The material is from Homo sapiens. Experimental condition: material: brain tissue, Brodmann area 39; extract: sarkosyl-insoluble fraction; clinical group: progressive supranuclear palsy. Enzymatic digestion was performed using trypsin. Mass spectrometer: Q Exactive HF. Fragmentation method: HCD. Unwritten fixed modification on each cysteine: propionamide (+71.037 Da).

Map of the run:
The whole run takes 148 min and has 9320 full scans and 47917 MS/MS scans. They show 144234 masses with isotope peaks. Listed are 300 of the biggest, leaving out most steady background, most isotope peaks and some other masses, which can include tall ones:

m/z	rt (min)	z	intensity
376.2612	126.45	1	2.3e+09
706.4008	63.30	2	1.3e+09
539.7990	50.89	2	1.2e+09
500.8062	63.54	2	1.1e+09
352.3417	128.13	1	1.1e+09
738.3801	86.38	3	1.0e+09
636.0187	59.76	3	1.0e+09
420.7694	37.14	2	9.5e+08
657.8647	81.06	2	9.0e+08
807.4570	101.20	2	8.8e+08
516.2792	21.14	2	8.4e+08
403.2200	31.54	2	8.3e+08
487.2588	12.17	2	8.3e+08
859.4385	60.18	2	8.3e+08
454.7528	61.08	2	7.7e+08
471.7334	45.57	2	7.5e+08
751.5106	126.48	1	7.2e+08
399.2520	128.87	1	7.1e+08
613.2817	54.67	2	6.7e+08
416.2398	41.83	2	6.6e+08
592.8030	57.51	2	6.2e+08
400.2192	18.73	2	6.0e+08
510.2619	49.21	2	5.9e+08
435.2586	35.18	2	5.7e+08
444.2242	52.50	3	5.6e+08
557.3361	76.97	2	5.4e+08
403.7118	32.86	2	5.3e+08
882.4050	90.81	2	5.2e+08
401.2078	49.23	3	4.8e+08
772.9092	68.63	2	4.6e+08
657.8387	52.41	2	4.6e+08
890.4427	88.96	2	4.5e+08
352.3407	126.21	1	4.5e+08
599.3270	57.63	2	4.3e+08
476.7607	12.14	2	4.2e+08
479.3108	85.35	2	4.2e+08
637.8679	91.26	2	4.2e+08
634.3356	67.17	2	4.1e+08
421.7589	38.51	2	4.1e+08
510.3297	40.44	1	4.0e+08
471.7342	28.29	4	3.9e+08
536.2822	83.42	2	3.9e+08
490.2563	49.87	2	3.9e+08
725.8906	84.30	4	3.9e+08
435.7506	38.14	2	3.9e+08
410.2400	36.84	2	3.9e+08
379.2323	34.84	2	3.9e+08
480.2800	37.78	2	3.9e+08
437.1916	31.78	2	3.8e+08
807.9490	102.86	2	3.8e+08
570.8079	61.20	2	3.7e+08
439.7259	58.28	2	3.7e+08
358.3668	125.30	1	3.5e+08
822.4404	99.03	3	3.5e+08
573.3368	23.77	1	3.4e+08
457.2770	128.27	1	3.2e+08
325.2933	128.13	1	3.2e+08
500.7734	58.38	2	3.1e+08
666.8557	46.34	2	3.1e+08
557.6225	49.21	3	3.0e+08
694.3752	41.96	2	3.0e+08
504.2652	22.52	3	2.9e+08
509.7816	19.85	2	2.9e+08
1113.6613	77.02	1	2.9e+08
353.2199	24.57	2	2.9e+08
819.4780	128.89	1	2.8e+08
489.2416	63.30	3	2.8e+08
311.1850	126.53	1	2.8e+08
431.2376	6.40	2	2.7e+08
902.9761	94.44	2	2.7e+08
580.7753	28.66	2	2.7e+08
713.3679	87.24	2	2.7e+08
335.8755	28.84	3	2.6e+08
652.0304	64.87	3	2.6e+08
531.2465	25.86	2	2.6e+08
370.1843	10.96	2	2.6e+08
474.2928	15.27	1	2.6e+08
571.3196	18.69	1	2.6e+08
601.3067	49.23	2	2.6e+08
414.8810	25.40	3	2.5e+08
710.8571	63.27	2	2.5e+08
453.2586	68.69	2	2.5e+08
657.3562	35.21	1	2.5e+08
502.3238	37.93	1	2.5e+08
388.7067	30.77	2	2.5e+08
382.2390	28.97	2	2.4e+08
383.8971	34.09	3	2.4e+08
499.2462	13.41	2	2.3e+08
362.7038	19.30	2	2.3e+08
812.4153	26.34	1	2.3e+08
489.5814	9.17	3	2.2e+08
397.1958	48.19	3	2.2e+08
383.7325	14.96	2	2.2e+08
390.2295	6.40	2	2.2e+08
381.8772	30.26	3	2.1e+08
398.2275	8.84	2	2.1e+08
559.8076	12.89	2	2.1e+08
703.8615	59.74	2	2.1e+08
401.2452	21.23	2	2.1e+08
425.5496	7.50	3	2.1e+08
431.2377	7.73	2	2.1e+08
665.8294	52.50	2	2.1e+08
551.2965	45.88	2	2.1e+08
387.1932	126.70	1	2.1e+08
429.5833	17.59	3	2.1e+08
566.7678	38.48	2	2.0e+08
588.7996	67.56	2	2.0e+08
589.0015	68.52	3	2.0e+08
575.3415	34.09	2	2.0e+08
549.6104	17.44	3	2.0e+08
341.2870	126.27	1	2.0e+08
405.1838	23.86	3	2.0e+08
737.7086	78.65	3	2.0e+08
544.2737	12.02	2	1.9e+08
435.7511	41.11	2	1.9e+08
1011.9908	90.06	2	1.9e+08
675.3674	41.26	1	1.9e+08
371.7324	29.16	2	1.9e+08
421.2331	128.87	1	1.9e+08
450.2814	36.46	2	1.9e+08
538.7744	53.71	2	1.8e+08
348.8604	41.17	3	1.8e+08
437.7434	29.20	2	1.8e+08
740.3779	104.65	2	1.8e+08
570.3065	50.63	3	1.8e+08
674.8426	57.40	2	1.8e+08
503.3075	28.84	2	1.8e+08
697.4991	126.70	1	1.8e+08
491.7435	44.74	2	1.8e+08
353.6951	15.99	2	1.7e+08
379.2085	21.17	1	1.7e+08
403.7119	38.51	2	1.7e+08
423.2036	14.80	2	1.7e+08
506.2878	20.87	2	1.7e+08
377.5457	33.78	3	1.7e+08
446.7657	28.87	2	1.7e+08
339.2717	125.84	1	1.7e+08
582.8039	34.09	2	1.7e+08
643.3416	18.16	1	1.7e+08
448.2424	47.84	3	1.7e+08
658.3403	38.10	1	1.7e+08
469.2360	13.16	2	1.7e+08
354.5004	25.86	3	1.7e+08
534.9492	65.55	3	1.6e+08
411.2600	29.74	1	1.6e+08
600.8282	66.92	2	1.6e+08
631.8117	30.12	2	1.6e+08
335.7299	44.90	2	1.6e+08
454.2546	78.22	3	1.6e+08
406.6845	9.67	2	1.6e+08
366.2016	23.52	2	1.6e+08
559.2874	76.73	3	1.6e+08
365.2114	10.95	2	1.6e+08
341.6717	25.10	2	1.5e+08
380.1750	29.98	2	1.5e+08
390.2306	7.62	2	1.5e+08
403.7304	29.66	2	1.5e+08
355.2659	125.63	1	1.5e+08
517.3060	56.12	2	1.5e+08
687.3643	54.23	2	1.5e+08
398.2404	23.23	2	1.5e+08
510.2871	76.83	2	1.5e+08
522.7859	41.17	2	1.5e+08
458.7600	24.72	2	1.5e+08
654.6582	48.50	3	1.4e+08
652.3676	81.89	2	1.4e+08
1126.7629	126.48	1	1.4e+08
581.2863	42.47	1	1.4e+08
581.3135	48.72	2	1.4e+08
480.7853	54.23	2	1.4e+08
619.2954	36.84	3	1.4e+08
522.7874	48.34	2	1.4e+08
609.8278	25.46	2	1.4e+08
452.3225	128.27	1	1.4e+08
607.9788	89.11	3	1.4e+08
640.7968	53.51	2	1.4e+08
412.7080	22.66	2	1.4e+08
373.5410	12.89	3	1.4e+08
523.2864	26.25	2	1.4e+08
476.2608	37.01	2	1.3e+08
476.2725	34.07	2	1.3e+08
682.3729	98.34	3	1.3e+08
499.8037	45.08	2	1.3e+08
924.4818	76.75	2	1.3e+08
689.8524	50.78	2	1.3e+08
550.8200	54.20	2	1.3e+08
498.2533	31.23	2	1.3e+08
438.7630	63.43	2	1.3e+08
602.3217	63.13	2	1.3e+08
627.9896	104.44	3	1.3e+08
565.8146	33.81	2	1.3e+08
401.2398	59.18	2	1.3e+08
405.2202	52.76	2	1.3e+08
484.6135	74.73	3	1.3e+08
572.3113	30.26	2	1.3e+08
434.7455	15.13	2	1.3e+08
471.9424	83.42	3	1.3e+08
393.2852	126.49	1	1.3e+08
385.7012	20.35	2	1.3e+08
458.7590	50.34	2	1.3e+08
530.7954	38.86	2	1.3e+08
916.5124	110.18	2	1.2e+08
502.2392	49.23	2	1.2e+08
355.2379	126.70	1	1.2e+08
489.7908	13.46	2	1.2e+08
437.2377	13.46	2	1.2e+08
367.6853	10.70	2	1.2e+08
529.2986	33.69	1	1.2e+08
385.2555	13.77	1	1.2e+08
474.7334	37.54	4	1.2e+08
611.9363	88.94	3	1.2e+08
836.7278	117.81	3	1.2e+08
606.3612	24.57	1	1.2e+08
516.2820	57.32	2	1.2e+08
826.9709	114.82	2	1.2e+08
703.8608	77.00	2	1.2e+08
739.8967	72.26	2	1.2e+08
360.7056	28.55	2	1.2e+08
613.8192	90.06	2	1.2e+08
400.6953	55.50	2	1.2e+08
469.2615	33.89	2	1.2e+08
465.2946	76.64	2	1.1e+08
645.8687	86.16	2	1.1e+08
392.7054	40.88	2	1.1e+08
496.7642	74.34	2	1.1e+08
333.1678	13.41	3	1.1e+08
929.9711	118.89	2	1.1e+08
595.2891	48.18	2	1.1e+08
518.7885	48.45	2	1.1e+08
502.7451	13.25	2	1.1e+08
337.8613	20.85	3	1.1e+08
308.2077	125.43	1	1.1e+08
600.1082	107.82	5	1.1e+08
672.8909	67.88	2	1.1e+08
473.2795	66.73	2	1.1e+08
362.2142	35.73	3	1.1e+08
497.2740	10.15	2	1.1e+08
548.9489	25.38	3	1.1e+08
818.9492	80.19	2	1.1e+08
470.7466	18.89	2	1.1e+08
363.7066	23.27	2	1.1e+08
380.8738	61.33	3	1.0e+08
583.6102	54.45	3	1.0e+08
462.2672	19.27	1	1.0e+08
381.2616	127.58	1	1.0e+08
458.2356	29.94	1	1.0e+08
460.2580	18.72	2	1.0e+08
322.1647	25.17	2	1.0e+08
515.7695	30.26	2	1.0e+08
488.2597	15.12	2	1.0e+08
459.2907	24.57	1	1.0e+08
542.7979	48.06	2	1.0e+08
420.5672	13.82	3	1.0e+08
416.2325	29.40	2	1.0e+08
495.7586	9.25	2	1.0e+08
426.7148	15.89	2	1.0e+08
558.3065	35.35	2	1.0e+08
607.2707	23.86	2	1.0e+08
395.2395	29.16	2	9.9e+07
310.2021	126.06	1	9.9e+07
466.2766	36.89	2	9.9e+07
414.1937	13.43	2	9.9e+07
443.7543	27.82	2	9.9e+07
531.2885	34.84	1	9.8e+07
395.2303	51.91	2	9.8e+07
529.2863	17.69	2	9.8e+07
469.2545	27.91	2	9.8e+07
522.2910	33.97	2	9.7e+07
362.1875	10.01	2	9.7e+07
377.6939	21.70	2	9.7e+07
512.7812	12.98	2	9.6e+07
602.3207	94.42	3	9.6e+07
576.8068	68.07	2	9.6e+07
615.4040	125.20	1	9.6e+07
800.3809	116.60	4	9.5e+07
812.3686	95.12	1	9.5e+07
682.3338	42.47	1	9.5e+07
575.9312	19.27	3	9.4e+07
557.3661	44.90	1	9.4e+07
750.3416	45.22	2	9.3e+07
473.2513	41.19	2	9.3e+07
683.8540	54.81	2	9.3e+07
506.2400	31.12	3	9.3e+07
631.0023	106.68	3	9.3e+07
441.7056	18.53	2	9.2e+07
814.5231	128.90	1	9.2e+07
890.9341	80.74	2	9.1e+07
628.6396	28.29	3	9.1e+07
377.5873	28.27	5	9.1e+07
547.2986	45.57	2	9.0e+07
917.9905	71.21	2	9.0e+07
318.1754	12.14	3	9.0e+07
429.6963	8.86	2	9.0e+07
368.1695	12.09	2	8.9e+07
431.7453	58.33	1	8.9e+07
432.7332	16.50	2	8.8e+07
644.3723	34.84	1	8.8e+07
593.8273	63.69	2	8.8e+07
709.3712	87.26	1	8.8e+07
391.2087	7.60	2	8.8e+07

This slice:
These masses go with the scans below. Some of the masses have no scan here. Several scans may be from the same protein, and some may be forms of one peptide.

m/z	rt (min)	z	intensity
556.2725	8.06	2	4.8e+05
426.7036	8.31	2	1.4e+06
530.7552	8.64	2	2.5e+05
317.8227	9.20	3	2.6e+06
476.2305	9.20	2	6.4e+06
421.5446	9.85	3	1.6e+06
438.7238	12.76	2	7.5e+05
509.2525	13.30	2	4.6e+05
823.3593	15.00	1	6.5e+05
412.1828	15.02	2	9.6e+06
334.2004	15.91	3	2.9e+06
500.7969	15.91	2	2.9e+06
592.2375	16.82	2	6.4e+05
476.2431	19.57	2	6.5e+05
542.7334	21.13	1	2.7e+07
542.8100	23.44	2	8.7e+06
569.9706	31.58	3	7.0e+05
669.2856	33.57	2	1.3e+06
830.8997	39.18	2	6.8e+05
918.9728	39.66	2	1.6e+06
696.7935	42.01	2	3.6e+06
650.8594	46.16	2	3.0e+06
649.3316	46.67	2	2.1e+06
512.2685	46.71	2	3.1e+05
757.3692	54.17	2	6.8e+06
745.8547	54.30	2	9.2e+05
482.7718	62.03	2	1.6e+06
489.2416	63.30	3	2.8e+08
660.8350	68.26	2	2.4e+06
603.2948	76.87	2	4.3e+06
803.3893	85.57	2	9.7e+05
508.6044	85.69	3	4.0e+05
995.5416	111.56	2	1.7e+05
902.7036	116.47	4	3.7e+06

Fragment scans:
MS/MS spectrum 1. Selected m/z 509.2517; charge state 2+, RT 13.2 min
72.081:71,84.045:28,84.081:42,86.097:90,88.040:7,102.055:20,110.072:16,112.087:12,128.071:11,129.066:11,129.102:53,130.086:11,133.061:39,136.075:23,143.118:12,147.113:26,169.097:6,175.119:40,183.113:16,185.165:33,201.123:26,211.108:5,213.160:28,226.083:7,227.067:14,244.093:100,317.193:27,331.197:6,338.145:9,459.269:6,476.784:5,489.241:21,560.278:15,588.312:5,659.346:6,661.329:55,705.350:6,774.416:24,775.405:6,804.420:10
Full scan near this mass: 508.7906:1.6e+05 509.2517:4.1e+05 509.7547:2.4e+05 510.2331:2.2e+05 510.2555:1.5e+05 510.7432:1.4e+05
Peak labels: 175.12 y1; 317.19 y3; 489.24 y5; 560.28 y6; 661.33 y7; 774.42 y8; 244.09 b2; 226.08 b2-H2O; 227.07 b2-NH3; 88.04 a1; 129.07 AG internal; 84.05 imm Q-NH3; 86.10 imm L/I; 112.09 imm R-NH3
Candidate sequences:
1. DQITAGN(deam)AAR 98%
From: Bifunctional phosphoribosylaminoimidazole carboxylase/phosphoribosylaminoimidazole succinocarboxamide synthetase (PAICS, P22234)

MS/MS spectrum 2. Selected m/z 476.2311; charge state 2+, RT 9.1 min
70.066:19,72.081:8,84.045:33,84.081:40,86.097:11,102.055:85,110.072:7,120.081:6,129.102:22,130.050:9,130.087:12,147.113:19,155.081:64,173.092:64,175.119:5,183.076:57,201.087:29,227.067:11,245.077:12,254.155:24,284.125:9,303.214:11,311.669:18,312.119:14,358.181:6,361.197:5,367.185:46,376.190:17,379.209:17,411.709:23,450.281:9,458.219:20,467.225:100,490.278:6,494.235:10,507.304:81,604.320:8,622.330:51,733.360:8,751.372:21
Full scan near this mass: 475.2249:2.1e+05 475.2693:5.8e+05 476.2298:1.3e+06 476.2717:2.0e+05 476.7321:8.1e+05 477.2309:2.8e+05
Peak labels: 147.11 y1; 303.21 y2; 450.28 y3; 507.30 y4; 254.16 y4++; 622.33 y5; 311.67 y5++; 751.37 y6; 376.19 y6++; 411.71 y7++; 201.09 b2; 129.10 y1-H2O; 130.09 y1-NH3; 490.28 y4-NH3; 604.32 y5-H2O; 733.36 y6-H2O; 367.19 y6-H2O++; 183.08 b2-H2O; 312.12 b3-H2O; 102.06 a1; 173.09 a2; 467.23 precursor-H2O++; 227.07 ED-H2O internal; 245.08 ED internal; 361.20 GFR internal; 84.05 imm E-H2O; 84.08 imm K-NH3; 120.08 imm F
Candidate sequences:
1. EAEDGFRK 99%
From: Protein kinase C and casein kinase substrate in neurons protein 1 (PACSIN1, Q9BY11) (or a close relative)

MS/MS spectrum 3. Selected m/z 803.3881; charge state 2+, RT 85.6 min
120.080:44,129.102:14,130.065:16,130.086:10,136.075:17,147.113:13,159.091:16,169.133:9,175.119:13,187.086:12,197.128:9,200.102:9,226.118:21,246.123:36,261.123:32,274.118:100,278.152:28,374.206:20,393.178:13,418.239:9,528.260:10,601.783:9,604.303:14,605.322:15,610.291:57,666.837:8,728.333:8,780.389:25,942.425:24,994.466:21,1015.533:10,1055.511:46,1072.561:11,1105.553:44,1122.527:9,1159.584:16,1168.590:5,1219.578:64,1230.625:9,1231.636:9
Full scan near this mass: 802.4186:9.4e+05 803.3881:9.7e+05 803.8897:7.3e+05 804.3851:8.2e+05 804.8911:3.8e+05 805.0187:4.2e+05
Peak labels: 147.11 y1; 278.15 y2; 393.18 y3; 994.47 y8; 1122.53 y9; 1219.58 y10; 610.29 y10++; 666.84 y11++; 274.12 b2; 129.10 y1-H2O; 130.09 y1-NH3; 261.12 y2-NH3; 601.78 y10-NH3++; 246.12 a2; 226.12 PQ internal; 728.33 PQNCTL internal; 159.09 imm W
Candidate sequences:
1. SWLPQNCTLVDMK 99%
From: Bifunctional phosphoribosylaminoimidazole carboxylase/phosphoribosylaminoimidazole succinocarboxamide synthetase (PAICS, P22234)

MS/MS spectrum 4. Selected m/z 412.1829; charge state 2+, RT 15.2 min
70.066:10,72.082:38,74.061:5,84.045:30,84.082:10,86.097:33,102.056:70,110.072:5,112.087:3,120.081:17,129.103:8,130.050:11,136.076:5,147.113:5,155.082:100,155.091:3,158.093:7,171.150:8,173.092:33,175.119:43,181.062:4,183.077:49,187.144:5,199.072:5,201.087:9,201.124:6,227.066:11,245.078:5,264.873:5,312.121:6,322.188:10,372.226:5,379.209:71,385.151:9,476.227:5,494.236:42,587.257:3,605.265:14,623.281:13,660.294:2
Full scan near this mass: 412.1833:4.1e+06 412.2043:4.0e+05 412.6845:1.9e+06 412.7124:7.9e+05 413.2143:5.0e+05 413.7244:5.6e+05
Compared with scan 2, the neutral mass is about 128.10 Da lighter. The peaks in common include scan 2's b2. Shifted by that mass: scan 2's y2 to 175.12 (y1 here), y3 to 322.19 (y2 here), y4 to 379.21 (y3 here), y5 to 494.24 (y4 here), y6 to 623.28 (y5 here).
Peak labels: 175.12 y1; 322.19 y2; 379.21 y3; 494.24 y4; 623.28 y5; 201.09 b2; 158.09 y1-NH3; 476.23 y4-H2O; 605.27 y5-H2O; 183.08 b2-H2O; 312.12 b3-H2O; 102.06 a1; 173.09 a2; 227.07 ED-H2O internal; 245.08 ED internal; 84.05 imm E-H2O; 112.09 imm R-NH3; 120.08 imm F
Candidate sequences:
1. EAEDGFR 99%
From: Protein kinase C and casein kinase substrate in neurons protein 1 (PACSIN1, Q9BY11) (or a close relative)

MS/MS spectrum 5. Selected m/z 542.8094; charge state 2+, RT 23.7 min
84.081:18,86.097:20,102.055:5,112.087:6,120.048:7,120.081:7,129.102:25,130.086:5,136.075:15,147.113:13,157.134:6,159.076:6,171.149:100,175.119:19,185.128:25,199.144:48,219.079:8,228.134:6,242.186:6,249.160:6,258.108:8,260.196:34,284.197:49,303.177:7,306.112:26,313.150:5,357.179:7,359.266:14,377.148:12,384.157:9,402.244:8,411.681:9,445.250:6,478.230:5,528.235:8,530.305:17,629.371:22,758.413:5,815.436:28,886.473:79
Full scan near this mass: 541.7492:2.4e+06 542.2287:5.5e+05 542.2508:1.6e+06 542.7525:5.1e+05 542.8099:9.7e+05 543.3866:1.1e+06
Peak labels: 175.12 y1; 303.18 y2; 402.24 y3; 530.31 y4; 629.37 y5; 758.41 y6; 815.44 y7; 886.47 y8; 199.14 b2; 171.15 a2; 242.19 a3; 228.13 VQ internal; 258.11 AGE internal; 357.18 EVQ internal; 102.06 imm E; 112.09 imm R-NH3
Candidate sequences:
1. VVAGEVQVQR 99%
From: Immunoglobulin superfamily member 8 (IGSF8, Q969P0)

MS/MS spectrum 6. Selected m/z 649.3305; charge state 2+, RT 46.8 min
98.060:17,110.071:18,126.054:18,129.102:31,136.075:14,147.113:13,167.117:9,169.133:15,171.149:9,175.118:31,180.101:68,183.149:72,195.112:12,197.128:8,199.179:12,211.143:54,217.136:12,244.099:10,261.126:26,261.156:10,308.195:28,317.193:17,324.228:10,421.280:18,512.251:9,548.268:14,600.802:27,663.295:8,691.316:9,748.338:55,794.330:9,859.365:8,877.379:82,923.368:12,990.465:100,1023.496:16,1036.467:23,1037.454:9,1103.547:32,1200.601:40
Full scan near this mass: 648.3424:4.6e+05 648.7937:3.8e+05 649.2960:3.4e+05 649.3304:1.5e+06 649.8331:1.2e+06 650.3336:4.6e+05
Peak labels: 175.12 y1; 317.19 y3; 691.32 y6; 748.34 y7; 877.38 y8; 990.47 y9; 1103.55 y10; 1200.60 y11; 600.80 y11++; 195.11 b2; 308.20 b3; 421.28 b4; 859.37 y8-H2O; 167.12 a2; 183.15 PI-CO internal; 211.14 PI internal; 324.23 PII internal
Candidate sequences:
1. PPIIEGNMEAAR 99%
From: Contactin-1 (CNTN1, Q12860)

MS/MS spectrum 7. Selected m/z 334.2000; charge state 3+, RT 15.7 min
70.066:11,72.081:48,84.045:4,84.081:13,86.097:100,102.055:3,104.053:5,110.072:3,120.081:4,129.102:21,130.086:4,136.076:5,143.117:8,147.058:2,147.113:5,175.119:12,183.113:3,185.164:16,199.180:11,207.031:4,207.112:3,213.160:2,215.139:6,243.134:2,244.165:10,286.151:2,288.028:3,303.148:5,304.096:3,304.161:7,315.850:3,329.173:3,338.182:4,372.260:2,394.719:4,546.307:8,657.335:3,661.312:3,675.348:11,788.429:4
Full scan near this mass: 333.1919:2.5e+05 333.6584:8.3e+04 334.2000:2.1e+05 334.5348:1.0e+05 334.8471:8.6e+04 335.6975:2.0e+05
Peak labels: 147.11 y1; 244.17 y2; 372.26 y3; 546.31 y4; 675.35 y5; 788.43 y6; 394.72 y6++; 213.16 b2; 129.10 y1-H2O; 130.09 y1-NH3; 657.34 y5-H2O; 329.17 y5-H2O++; 185.16 a2; 215.14 IE-CO internal; 243.13 IE internal; 303.15 CK internal; 304.10 EC internal; 70.07 imm P; 72.08 imm V; 84.05 imm E-H2O; 84.08 imm K-NH3; 86.10 imm L/I; 102.06 imm E
Candidate sequences:
1. VIIECKPK 99%
From: Contactin-1 (CNTN1, Q12860)

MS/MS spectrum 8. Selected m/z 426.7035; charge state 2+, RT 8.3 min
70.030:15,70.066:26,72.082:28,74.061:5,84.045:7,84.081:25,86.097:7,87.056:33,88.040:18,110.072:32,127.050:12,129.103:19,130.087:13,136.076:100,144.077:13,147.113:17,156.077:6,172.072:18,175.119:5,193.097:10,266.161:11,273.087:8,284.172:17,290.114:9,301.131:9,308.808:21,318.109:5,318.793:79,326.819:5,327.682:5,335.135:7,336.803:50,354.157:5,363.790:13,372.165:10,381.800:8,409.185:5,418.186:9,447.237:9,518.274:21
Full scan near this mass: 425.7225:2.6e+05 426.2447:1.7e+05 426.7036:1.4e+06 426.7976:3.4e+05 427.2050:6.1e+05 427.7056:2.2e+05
Peak labels: 147.11 y1; 284.17 y2; 447.24 y3; 518.27 y4; 172.07 b2; 335.14 b3; 129.10 y1-H2O; 130.09 y1-NH3; 266.16 y2-H2O; 318.11 b3-NH3; 87.06 a1; 144.08 a2; 301.13 YH internal; 372.17 AYH internal; 84.08 imm K-NH3; 110.07 imm H; 136.08 imm Y
Candidate sequences:
1. NGYAYHK 99%
From: Contactin-1 (CNTN1, Q12860)

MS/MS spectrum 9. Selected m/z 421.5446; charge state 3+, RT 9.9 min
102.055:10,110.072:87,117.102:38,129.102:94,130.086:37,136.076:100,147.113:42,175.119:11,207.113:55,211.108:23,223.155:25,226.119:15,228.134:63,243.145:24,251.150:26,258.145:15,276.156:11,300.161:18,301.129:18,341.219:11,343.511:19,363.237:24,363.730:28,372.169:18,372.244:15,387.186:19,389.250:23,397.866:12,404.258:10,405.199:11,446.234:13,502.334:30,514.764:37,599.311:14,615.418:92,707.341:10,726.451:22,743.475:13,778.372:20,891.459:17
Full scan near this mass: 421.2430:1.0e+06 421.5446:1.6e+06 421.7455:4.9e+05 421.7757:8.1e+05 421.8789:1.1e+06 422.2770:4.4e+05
Peak labels: 147.11 y1; 276.16 y2; 405.20 y3; 707.34 y5; 778.37 y6; 891.46 y7; 446.23 y7++; 514.76 y8++; 343.51 y8+++; 397.87 y9+++; 372.17 b3; 129.10 y1-H2O; 130.09 y1-NH3; 258.15 y2-H2O; 387.19 y3-H2O; 207.11 a2; 223.16 HL-CO internal; 251.15 HL internal; 301.13 YH internal; 102.06 imm E; 110.07 imm H; 136.08 imm Y
Candidate sequences:
1. AYHLACKEEK 99%
From: Protein kinase C and casein kinase substrate in neurons protein 1 (PACSIN1, Q9BY11)

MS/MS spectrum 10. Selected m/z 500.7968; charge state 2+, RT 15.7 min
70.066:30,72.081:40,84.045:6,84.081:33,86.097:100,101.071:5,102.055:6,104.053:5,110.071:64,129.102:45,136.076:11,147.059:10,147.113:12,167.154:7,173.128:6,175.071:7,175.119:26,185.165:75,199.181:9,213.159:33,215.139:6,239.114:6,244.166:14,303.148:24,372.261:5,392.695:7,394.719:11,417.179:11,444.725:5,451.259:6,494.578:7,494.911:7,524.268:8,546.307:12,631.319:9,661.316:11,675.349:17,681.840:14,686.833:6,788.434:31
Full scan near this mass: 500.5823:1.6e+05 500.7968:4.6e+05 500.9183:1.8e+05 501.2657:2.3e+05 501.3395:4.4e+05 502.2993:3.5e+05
The same neutral mass as scan 7, at another charge and at about the same time. The peaks in common include scan 7's b2, y1, y2, y3, y4, y5, y6 and y6++.
Peak labels: 147.11 y1; 244.17 y2; 372.26 y3; 546.31 y4; 675.35 y5; 788.43 y6; 394.72 y6++; 451.26 y7++; 213.16 b2; 129.10 y1-H2O; 185.17 a2; 303.15 CK internal; 417.18 IEC internal; 70.07 imm P; 72.08 imm V; 84.05 imm E-H2O; 84.08 imm K-NH3; 86.10 imm L/I; 102.06 imm E
Candidate sequences:
1. VIIECKPK 99%
From: Contactin-1 (CNTN1, Q12860)

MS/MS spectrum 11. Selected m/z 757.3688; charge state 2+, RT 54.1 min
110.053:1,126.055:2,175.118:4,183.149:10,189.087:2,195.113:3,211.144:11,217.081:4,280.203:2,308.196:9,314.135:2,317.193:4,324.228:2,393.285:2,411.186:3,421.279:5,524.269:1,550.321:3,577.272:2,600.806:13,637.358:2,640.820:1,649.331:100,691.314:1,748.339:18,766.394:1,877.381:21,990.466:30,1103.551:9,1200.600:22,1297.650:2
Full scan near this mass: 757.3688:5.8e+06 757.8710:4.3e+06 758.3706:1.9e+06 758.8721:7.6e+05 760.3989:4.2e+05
Relative to scan 6, the neutral mass is about 216.08 Da heavier. The peaks in common include that scan's y3, y6, y7, y8, y9, y10, y11 and y11++. Shifted by that mass: scan 6's b2 to 411.19 (b4 here), b3 to 524.27 (b5 here), b4 to 637.36 (b6 here).
Peak labels: 175.12 y1; 317.19 y3; 577.27 y5; 691.31 y6; 748.34 y7; 877.38 y8; 990.47 y9; 1103.55 y10; 1200.60 y11; 600.81 y11++; 1297.65 y12; 649.33 y12++; 217.08 b2; 314.14 b3; 411.19 b4; 524.27 b5; 637.36 b6; 766.39 b7; 640.82 y12-NH3++; 189.09 a2; 183.15 PI-CO internal; 195.11 PP internal; 211.14 PI internal; 308.20 PPI internal; 324.23 PII internal; 421.28 PPII internal; 550.32 PPIIE internal
Candidate sequences:
1. TDPPIIEGNMEAAR 99%
From: Contactin-1 (CNTN1, Q12860)

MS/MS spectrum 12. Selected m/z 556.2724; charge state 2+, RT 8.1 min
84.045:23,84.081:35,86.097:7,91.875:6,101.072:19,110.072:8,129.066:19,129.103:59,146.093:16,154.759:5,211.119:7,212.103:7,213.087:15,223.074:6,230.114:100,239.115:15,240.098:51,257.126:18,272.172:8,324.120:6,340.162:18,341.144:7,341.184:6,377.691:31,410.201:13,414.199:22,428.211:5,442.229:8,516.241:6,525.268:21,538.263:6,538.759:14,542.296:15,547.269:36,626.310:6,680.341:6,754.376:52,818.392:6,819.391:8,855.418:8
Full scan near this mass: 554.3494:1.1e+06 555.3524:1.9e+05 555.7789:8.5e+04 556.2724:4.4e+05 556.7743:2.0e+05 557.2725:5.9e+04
Peak labels: 230.11 y2; 414.20 y4; 542.30 y5; 754.38 y7; 377.69 y7++; 855.42 y8; 428.21 y8++; 257.13 b2; 212.10 y2-H2O; 213.09 y2-NH3; 525.27 y5-NH3; 239.12 b2-H2O; 240.10 b2-NH3; 340.16 b3-H2O; 341.14 b3-NH3; 680.34 b6-H2O; 101.07 a1; 547.27 precursor-H2O++; 341.18 PDK internal; 442.23 TPDK internal; 84.05 imm Q-NH3; 84.08 imm K-NH3
Candidate sequences:
1. QQTPDKPSPN 99%
From: Cadherin-13 (CDH13, P55290)

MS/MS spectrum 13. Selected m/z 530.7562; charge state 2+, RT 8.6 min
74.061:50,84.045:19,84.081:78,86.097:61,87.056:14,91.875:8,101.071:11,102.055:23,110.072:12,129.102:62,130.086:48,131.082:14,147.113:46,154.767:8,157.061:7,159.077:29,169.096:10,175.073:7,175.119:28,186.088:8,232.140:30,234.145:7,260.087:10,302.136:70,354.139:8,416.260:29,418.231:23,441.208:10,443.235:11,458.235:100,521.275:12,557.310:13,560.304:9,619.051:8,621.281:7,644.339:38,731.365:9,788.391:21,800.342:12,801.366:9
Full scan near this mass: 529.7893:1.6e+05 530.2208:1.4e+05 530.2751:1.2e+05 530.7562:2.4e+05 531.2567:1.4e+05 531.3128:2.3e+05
Peak labels: 175.12 y1; 232.14 y2; 458.24 y4; 557.31 y5; 644.34 y6; 731.37 y7; 788.39 y8; 159.08 b2; 441.21 y4-NH3; 74.06 a1; 131.08 a2; 84.05 imm E-H2O; 87.06 imm N; 102.06 imm E
Candidate sequences:
1. TGNGSSVPEGR 99%
From: Isoform 6 of Calcium/calmodulin-dependent protein kinase type II subunit gamma (CAMK2G, Q13555-6) (or a close relative)

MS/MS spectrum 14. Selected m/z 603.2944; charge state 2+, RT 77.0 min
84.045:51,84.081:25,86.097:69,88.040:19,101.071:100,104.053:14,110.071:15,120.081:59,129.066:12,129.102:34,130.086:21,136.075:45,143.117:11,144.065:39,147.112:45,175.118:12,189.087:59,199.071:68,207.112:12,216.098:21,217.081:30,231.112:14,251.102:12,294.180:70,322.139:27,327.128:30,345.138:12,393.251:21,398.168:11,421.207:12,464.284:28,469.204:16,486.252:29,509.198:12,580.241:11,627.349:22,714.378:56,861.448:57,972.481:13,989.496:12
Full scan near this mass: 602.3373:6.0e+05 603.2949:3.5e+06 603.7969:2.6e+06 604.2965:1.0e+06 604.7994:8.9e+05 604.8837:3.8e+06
Peak labels: 147.11 y1; 294.18 y2; 393.25 y3; 464.28 y4; 627.35 y5; 714.38 y6; 861.45 y7; 989.50 y8; 217.08 b2; 345.14 b3; 129.10 y1-H2O; 130.09 y1-NH3; 972.48 y8-NH3; 486.25 y8-H2O++; 199.07 b2-H2O; 327.13 b3-H2O; 88.04 a1; 189.09 a2; 251.10 SY internal; 322.14 SYA internal; 398.17 FSY internal; 421.21 SYAV internal; 469.20 FSYA internal; 84.05 imm Q-NH3; 84.08 imm K-NH3; 101.07 imm Q; 120.08 imm F; 136.08 imm Y
Candidate sequences:
1. DTQFSYAVFK 99%
From: Immunoglobulin superfamily member 8 (IGSF8, Q969P0)

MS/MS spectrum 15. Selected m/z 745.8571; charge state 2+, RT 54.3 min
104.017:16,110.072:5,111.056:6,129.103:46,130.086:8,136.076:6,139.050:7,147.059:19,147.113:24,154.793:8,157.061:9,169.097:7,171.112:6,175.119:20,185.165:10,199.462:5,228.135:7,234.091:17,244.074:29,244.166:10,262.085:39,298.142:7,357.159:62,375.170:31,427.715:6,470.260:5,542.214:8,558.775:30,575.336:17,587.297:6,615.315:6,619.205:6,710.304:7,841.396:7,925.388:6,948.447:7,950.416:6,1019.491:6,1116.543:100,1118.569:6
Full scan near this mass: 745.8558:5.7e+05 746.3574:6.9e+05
Peak labels: 147.11 y1; 575.34 y5; 948.45 y8; 1019.49 y9; 1116.54 y10; 558.78 y10++; 615.32 y11++; 262.09 b2; 375.17 b3; 129.10 y1-H2O; 130.09 y1-NH3; 244.07 b2-H2O; 357.16 b3-H2O; 147.06 a1; 234.09 a2; 169.10 PA internal; 298.14 PAE internal
Candidate sequences:
1. CSLPAEEDSVLEK 99%
From: Microtubule-associated protein 4 (MAP4, P27816)

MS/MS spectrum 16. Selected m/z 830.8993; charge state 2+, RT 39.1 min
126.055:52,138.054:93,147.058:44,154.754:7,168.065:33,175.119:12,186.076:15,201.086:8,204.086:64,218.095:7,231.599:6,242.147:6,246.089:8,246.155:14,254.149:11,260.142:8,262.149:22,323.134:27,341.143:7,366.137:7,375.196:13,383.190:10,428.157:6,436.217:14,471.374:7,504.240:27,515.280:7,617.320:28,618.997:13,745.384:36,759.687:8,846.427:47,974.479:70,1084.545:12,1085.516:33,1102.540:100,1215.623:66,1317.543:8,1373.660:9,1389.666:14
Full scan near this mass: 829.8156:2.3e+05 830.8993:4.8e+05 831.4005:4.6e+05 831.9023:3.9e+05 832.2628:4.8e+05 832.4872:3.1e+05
Peak labels: 175.12 y1; 246.16 y2; 375.20 y3; 504.24 y4; 617.32 y5; 745.38 y6; 846.43 y7; 974.48 y8; 1102.54 y9; 1215.62 y10; 1389.67 y11; 201.09 b2; 1084.55 y9-H2O; 1085.52 y9-NH3; 428.16 b4-H2O; 218.10 AC-CO internal; 242.15 LQ internal; 246.09 AC internal
Candidate sequences:
1. EAACLQQTQIEEAR 99%
From: Agrin (AGRN, O00468)

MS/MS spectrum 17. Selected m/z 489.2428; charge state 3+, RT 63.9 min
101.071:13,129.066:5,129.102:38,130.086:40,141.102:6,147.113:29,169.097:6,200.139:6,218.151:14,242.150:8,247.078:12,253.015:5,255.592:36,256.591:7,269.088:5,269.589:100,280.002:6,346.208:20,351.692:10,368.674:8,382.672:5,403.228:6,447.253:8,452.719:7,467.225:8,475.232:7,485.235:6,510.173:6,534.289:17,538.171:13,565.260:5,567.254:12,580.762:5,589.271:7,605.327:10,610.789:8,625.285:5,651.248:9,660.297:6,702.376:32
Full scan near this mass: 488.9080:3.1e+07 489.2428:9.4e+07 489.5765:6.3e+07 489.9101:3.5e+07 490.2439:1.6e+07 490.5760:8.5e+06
Peak labels: 147.11 y1; 218.15 y2; 346.21 y3; 660.30 b10++; 129.10 y1-H2O; 130.09 y1-NH3; 200.14 y2-H2O; 101.07 imm Q
Candidate sequences:
1. DDRYWRLDQAK 30%
2. LEELLLAAAREGK, carrying an iron(III) ion in place of three protons (+52.911 Da) at an undetermined site 20%

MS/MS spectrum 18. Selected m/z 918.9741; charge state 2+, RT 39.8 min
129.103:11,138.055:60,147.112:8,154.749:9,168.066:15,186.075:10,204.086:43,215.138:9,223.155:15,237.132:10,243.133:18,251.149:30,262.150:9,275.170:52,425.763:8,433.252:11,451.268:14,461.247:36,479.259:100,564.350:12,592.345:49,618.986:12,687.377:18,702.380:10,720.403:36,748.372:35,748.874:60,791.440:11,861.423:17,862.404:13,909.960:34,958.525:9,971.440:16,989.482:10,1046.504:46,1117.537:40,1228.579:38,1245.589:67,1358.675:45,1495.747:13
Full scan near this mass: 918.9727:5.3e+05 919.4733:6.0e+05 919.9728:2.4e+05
Peak labels: 147.11 y1; 275.17 y3; 687.38 y7; 861.42 y8; 989.48 y9; 1046.50 y10; 1117.54 y11; 1245.59 y12; 1358.68 y13; 1495.75 y14; 748.37 y14++; 243.13 b2; 479.26 b4; 592.35 b5; 720.40 b6; 791.44 b7; 129.10 y1-H2O; 1228.58 y12-NH3; 461.25 b4-H2O; 215.14 a2; 451.27 a4; 564.35 a5; 909.96 precursor-H2O++; 223.16 HI-CO internal; 237.13 VH internal; 251.15 HI internal; 748.87 y14++ isotope
Candidate sequences:
1. EIVHIQAGQCGNQIGAK 50%
2. EIVHLQAGQCGNQIGAK 50%
From: Tubulin beta-2A chain (TUBB2A, Q13885) (or a close relative)

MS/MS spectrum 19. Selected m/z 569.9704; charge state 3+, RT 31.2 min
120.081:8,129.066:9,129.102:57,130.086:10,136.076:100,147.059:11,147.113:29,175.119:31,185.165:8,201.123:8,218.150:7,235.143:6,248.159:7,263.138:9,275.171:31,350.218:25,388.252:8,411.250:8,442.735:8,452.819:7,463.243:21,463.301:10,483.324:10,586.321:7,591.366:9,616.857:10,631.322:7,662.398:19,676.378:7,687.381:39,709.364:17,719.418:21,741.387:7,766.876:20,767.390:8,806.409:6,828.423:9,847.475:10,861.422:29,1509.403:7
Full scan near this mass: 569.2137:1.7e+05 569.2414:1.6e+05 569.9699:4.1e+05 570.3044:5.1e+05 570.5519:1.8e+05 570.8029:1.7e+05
Peak labels: 147.11 y1; 218.15 y2; 275.17 y3; 388.25 y4; 687.38 y7; 861.42 y8; 350.22 b3; 463.30 b4; 591.37 b5; 662.40 b6; 719.42 b7; 847.48 b8; 129.10 y1-H2O; 130.09 y1-NH3; 201.12 y2-NH3; 185.17 a2
Candidate sequences:
1. IVHIQAGQCGNQIGAK 50%
2. IVHLQAGQCGNQIGAK 50%
From: Tubulin beta-2A chain (TUBB2A, Q13885) (or a close relative)

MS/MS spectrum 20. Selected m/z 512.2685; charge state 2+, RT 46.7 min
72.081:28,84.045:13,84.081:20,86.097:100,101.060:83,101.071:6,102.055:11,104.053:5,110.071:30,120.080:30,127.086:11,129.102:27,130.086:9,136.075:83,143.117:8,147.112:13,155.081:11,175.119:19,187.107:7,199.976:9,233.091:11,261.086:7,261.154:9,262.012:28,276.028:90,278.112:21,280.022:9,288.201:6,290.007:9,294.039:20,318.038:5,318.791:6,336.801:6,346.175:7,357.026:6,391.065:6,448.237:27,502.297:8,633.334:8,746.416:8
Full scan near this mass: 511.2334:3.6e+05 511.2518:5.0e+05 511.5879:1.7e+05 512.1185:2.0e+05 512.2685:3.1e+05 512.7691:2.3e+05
Peak labels: 147.11 y1; 261.15 y2; 502.30 y4; 633.33 y5; 746.42 y6; 278.11 b2; 129.10 y1-H2O; 130.09 y1-NH3; 261.09 b2-NH3; 84.05 imm Q-NH3; 84.08 imm K-NH3; 86.10 imm L/I; 101.07 imm Q; 104.05 imm M; 136.08 imm Y
Candidate sequences:
1. YNLMIQNK 90%
From: Succinate-semialdehyde dehydrogenase, mitochondrial (ALDH5A1, P51649)

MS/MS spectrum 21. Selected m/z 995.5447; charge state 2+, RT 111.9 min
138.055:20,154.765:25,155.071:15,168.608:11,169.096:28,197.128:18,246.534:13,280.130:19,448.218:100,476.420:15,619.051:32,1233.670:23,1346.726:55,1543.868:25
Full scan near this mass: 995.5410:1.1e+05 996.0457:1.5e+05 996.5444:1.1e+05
Peak labels: 1233.67 y12; 1346.73 y13
Candidate sequences:
1. KHMVFLGGAVLADIM(ox)KDK picked at isotope +1 55%
From: Actin-related protein 2 (ACTR2, P61160), if the peptide is right

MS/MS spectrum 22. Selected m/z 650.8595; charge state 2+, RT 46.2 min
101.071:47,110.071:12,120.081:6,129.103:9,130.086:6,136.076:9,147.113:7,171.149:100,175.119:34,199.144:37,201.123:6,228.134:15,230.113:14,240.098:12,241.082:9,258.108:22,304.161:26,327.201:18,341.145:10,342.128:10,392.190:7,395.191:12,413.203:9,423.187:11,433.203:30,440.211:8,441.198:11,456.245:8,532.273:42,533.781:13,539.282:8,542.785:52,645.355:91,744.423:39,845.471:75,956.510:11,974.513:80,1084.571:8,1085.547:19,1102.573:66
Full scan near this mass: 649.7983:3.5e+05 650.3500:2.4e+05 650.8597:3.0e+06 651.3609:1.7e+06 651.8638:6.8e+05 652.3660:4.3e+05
Peak labels: 175.12 y1; 304.16 y2; 433.20 y3; 532.27 y4; 645.36 y5; 744.42 y6; 845.47 y7; 974.51 y8; 1102.57 y9; 199.14 b2; 327.20 b3; 456.25 b4; 956.51 y8-H2O; 1084.57 y9-H2O; 1085.55 y9-NH3; 542.79 y9-H2O++; 539.28 b5-H2O; 171.15 a2; 201.12 TV internal; 228.13 VQ internal; 230.11 QE-CO internal; 240.10 QE-H2O internal; 258.11 QE internal; 101.07 imm Q
Candidate sequences:
1. VVQETVLVEER 99%
From: Band 4.1-like protein 3 (EPB41L3, Q9Y2J2)

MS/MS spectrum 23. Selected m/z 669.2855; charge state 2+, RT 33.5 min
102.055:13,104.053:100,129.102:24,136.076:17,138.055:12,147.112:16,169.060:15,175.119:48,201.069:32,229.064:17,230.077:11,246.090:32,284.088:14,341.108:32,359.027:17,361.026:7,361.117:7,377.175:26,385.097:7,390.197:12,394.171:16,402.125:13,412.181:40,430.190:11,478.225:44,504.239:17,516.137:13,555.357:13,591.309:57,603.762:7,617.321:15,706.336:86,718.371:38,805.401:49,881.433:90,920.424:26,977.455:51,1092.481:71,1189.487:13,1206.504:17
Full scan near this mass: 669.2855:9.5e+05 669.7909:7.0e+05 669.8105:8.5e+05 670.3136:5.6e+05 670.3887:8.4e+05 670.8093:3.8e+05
Peak labels: 175.12 y1; 377.18 y3; 478.23 y4; 591.31 y5; 706.34 y6; 805.40 y7; 920.42 y8; 977.46 y9; 1092.48 y10; 603.76 y11++; 246.09 b2; 361.12 b3; 1189.49 y11-NH3; 229.06 b2-NH3; 516.14 b5-NH3; 230.08 NN(deam) internal; 402.13 NN(deam)GD internal; 104.05 imm M
Candidate sequences:
1. MNN(deam)GDVDLTSDR 99%
From: Contactin-1 (CNTN1, Q12860)

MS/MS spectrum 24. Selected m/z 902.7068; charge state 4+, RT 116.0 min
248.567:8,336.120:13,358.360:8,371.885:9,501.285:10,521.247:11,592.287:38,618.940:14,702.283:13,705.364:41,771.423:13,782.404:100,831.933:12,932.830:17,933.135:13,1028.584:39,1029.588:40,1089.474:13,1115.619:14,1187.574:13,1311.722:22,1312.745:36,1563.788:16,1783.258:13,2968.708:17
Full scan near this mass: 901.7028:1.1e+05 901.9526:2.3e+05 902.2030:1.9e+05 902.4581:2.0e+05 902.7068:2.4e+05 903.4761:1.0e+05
Peak labels: no assignments
Candidate sequences: no reliable match

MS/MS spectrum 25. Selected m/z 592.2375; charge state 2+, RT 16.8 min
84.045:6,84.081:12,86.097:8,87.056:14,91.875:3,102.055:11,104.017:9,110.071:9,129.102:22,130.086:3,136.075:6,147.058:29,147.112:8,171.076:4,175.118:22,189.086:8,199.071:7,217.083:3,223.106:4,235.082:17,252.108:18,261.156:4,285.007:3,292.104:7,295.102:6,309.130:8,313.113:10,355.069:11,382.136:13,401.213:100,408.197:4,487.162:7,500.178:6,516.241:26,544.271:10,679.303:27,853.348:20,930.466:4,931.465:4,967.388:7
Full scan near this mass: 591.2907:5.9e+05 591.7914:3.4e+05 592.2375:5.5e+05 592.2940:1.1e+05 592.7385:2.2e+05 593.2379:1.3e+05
Peak labels: 175.12 y1; 401.21 y3; 516.24 y4; 679.30 y5; 853.35 y6; 967.39 y7; 217.08 b2; 199.07 b2-H2O; 313.11 b3-H2O; 487.16 b4-H2O; 102.06 a1; 189.09 a2; 84.05 imm E-H2O; 87.06 imm N; 136.08 imm Y
Candidate sequences:
1. ESNCYDPER 99%
From: Clathrin heavy chain 1 (CLTC, Q00610)
Likely also present: NHGVVMPDANK, 2+, precursor 591.29. Ions: 147.11 y1; 252.11 b2; 261.16 y2; 309.13 b3; 408.20 b4; 544.27 y5; 930.47 y9

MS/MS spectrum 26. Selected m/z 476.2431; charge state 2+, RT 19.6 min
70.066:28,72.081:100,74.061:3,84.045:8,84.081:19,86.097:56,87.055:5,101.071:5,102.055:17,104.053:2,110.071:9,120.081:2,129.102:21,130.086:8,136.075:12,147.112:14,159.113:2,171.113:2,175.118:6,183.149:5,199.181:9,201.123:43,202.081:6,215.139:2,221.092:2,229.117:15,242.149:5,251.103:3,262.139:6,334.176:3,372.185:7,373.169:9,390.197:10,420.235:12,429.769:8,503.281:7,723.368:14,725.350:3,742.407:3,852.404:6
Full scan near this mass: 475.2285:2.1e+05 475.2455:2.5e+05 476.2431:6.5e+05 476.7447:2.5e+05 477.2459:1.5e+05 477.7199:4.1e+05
Peak labels: 147.11 y1; 262.14 y2; 390.20 y3; 503.28 y4; 723.37 y6; 852.40 y7; 229.12 b2; 129.10 y1-H2O; 130.09 y1-NH3; 372.19 y3-H2O; 373.17 y3-NH3; 201.12 a2; 221.09 GY internal; 242.15 IQ internal; 334.18 GYI internal; 72.08 imm V; 84.05 imm E-H2O; 84.08 imm K-NH3; 86.10 imm L/I; 101.07 imm Q; 102.06 imm E; 136.08 imm Y
Candidate sequences:
1. VEGYIQDK 99%
From: Oxysterol-binding protein-related protein 1 (OSBPL1A, Q9BXW6)

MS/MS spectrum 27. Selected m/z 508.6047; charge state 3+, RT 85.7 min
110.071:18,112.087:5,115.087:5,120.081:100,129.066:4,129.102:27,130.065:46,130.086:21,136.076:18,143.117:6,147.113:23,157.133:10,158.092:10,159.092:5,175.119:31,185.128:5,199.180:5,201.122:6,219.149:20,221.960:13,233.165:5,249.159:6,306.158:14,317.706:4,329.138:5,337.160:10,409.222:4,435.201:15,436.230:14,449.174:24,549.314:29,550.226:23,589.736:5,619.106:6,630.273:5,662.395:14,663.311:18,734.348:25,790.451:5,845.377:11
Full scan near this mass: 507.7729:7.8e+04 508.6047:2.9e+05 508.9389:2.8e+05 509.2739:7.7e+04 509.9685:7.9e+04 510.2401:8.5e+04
Peak labels: 175.12 y1; 306.16 y2; 435.20 y3; 550.23 y4; 663.31 y5; 734.35 y6; 337.16 b4; 436.23 b5; 549.31 b6; 662.40 b7; 790.45 b8; 158.09 y1-NH3; 845.38 y7-NH3; 115.09 a2; 110.07 imm H; 112.09 imm R-NH3
Candidate sequences:
1. AAHGVLLQALDEMR 99%
From: Immunity-related GTPase family Q protein (IRGQ, Q8WZA9)

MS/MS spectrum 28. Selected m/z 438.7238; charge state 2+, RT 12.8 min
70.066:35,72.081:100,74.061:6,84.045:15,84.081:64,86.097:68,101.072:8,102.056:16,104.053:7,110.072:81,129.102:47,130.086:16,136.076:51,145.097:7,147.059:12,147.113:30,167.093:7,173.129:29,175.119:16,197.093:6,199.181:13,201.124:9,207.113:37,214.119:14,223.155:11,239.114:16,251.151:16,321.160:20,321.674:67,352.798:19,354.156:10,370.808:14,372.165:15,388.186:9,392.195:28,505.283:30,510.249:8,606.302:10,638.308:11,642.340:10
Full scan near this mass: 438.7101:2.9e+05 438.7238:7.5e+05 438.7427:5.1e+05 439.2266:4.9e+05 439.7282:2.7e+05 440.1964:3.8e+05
Relative to scan 9, the neutral mass is about 386.18 Da lighter. Recurring here: scan 9's b3 and y1. Moved by the same mass, divided by the ion's charge: scan 9's y5 to 321.16 (y2 here), y6 to 392.20 (y3 here), y7 to 505.28 (y4 here), y8++ to 321.67 (y5++ here).
Peak labels: 147.11 y1; 321.16 y2; 392.20 y3; 505.28 y4; 642.34 y5; 321.67 y5++; 372.17 b3; 129.10 y1-H2O; 130.09 y1-NH3; 354.16 b3-H2O; 207.11 a2; 223.16 HL-CO internal; 251.15 HL internal; 84.08 imm K-NH3; 86.10 imm L/I; 110.07 imm H; 136.08 imm Y
Candidate sequences:
1. AYHLACK 99%
From: Protein kinase C and casein kinase substrate in neurons protein 1 (PACSIN1, Q9BY11)

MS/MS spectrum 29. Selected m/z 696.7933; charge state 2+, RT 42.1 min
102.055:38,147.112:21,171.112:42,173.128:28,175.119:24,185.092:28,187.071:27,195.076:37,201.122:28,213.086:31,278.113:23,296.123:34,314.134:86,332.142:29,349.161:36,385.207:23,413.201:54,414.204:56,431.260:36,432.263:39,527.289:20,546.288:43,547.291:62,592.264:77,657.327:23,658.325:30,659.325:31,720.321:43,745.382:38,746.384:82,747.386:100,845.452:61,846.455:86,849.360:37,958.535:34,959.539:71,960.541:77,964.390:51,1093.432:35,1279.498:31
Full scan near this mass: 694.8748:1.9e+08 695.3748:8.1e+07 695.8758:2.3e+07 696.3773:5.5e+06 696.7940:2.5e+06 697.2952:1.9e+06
Peak labels: 175.12 y1; 349.16 y2; 592.26 y4; 720.32 y5; 849.36 y6; 964.39 y7; 1093.43 y8; 1279.50 y10; 171.11 b2; 102.06 imm E
Candidate sequences:
1. LGEEDEQGWCR 99%
From: Protein kinase C and casein kinase substrate in neurons protein 1 (PACSIN1, Q9BY11)

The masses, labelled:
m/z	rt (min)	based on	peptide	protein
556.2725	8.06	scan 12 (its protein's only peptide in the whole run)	QQTPDKPSPN	CDH13 (rests on one peptide)
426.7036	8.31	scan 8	NGYAYHK	CNTN1
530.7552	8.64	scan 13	TGNGSSVPEGR	CAMK2G (or a close relative)
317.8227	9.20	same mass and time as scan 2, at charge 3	EAEDGFRK	PACSIN1 (or a close relative)
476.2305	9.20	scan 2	EAEDGFRK	PACSIN1 (or a close relative)
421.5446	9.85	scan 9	AYHLACKEEK	PACSIN1
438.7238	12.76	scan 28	AYHLACK	PACSIN1
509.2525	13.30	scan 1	DQITAGN(deam)AAR	PAICS
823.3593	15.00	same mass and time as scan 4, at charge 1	EAEDGFR	PACSIN1 (or a close relative)
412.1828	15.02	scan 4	EAEDGFR	PACSIN1 (or a close relative)
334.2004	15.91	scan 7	VIIECKPK	CNTN1
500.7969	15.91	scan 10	VIIECKPK	CNTN1
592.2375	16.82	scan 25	ESNCYDPER	CLTC
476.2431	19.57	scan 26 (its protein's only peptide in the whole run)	VEGYIQDK	OSBPL1A (rests on one peptide)
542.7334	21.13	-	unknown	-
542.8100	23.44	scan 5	VVAGEVQVQR	IGSF8
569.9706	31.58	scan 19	IVHIQAGQCGNQIGAK (I or L uncertain)	TUBB2A (or a close relative)
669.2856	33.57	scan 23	MNN(deam)GDVDLTSDR	CNTN1
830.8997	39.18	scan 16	EAACLQQTQIEEAR	AGRN
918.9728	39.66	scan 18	EIVHIQAGQCGNQIGAK (I or L uncertain)	TUBB2A (or a close relative)
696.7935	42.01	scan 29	LGEEDEQGWCR	PACSIN1
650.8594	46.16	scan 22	VVQETVLVEER	EPB41L3
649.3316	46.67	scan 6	PPIIEGNMEAAR	CNTN1
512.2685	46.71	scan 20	YNLMIQNK	ALDH5A1
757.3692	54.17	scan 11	TDPPIIEGNMEAAR	CNTN1
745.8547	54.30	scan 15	CSLPAEEDSVLEK	MAP4
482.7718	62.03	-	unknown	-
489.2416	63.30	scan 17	DDRYWRLDQAK (only a guess)	-
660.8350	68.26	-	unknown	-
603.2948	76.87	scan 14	DTQFSYAVFK	IGSF8
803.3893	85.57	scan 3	SWLPQNCTLVDMK	PAICS
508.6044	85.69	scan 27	AAHGVLLQALDEMR	IRGQ
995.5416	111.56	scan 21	KHMVFLGGAVLADIM(ox)KDK picked at isotope +1 (uncertain)	ACTR2, if the peptide is right
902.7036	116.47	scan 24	unknown	-

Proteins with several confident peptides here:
- Scans 1 and 3: 2 peptides of Bifunctional phosphoribosylaminoimidazole carboxylase/phosphoribosylaminoimidazole succinocarboxamide synthetase (PAICS, P22234). These scans cover residues 37-46 and 179-191 of its 425 residues.
- Scans 2, 4, 9, 28 and 29: 5 peptides of Protein kinase C and casein kinase substrate in neurons protein 1 (PACSIN1, Q9BY11). These scans cover residues 134-141, 159-168 and 415-425 of its 444 residues. 2 of the peptides could also come from a close relative.
- Scans 5 and 14: 2 peptides of Immunoglobulin superfamily member 8 (IGSF8, Q969P0). These scans cover residues 83-92 and 95-104 of its 613 residues.
- Scans 6, 7, 8, 10, 11 and 23: 5 peptides of Contactin-1 (CNTN1, Q12860). These scans cover residues 79-90, 367-373, 432-439 and 654-667 of its 1018 residues.
- Scans 18 and 19: 2 peptides of Tubulin beta-2A chain (TUBB2A, Q13885). These scans cover residues 3-19 of its 445 residues. Each could also come from a close relative.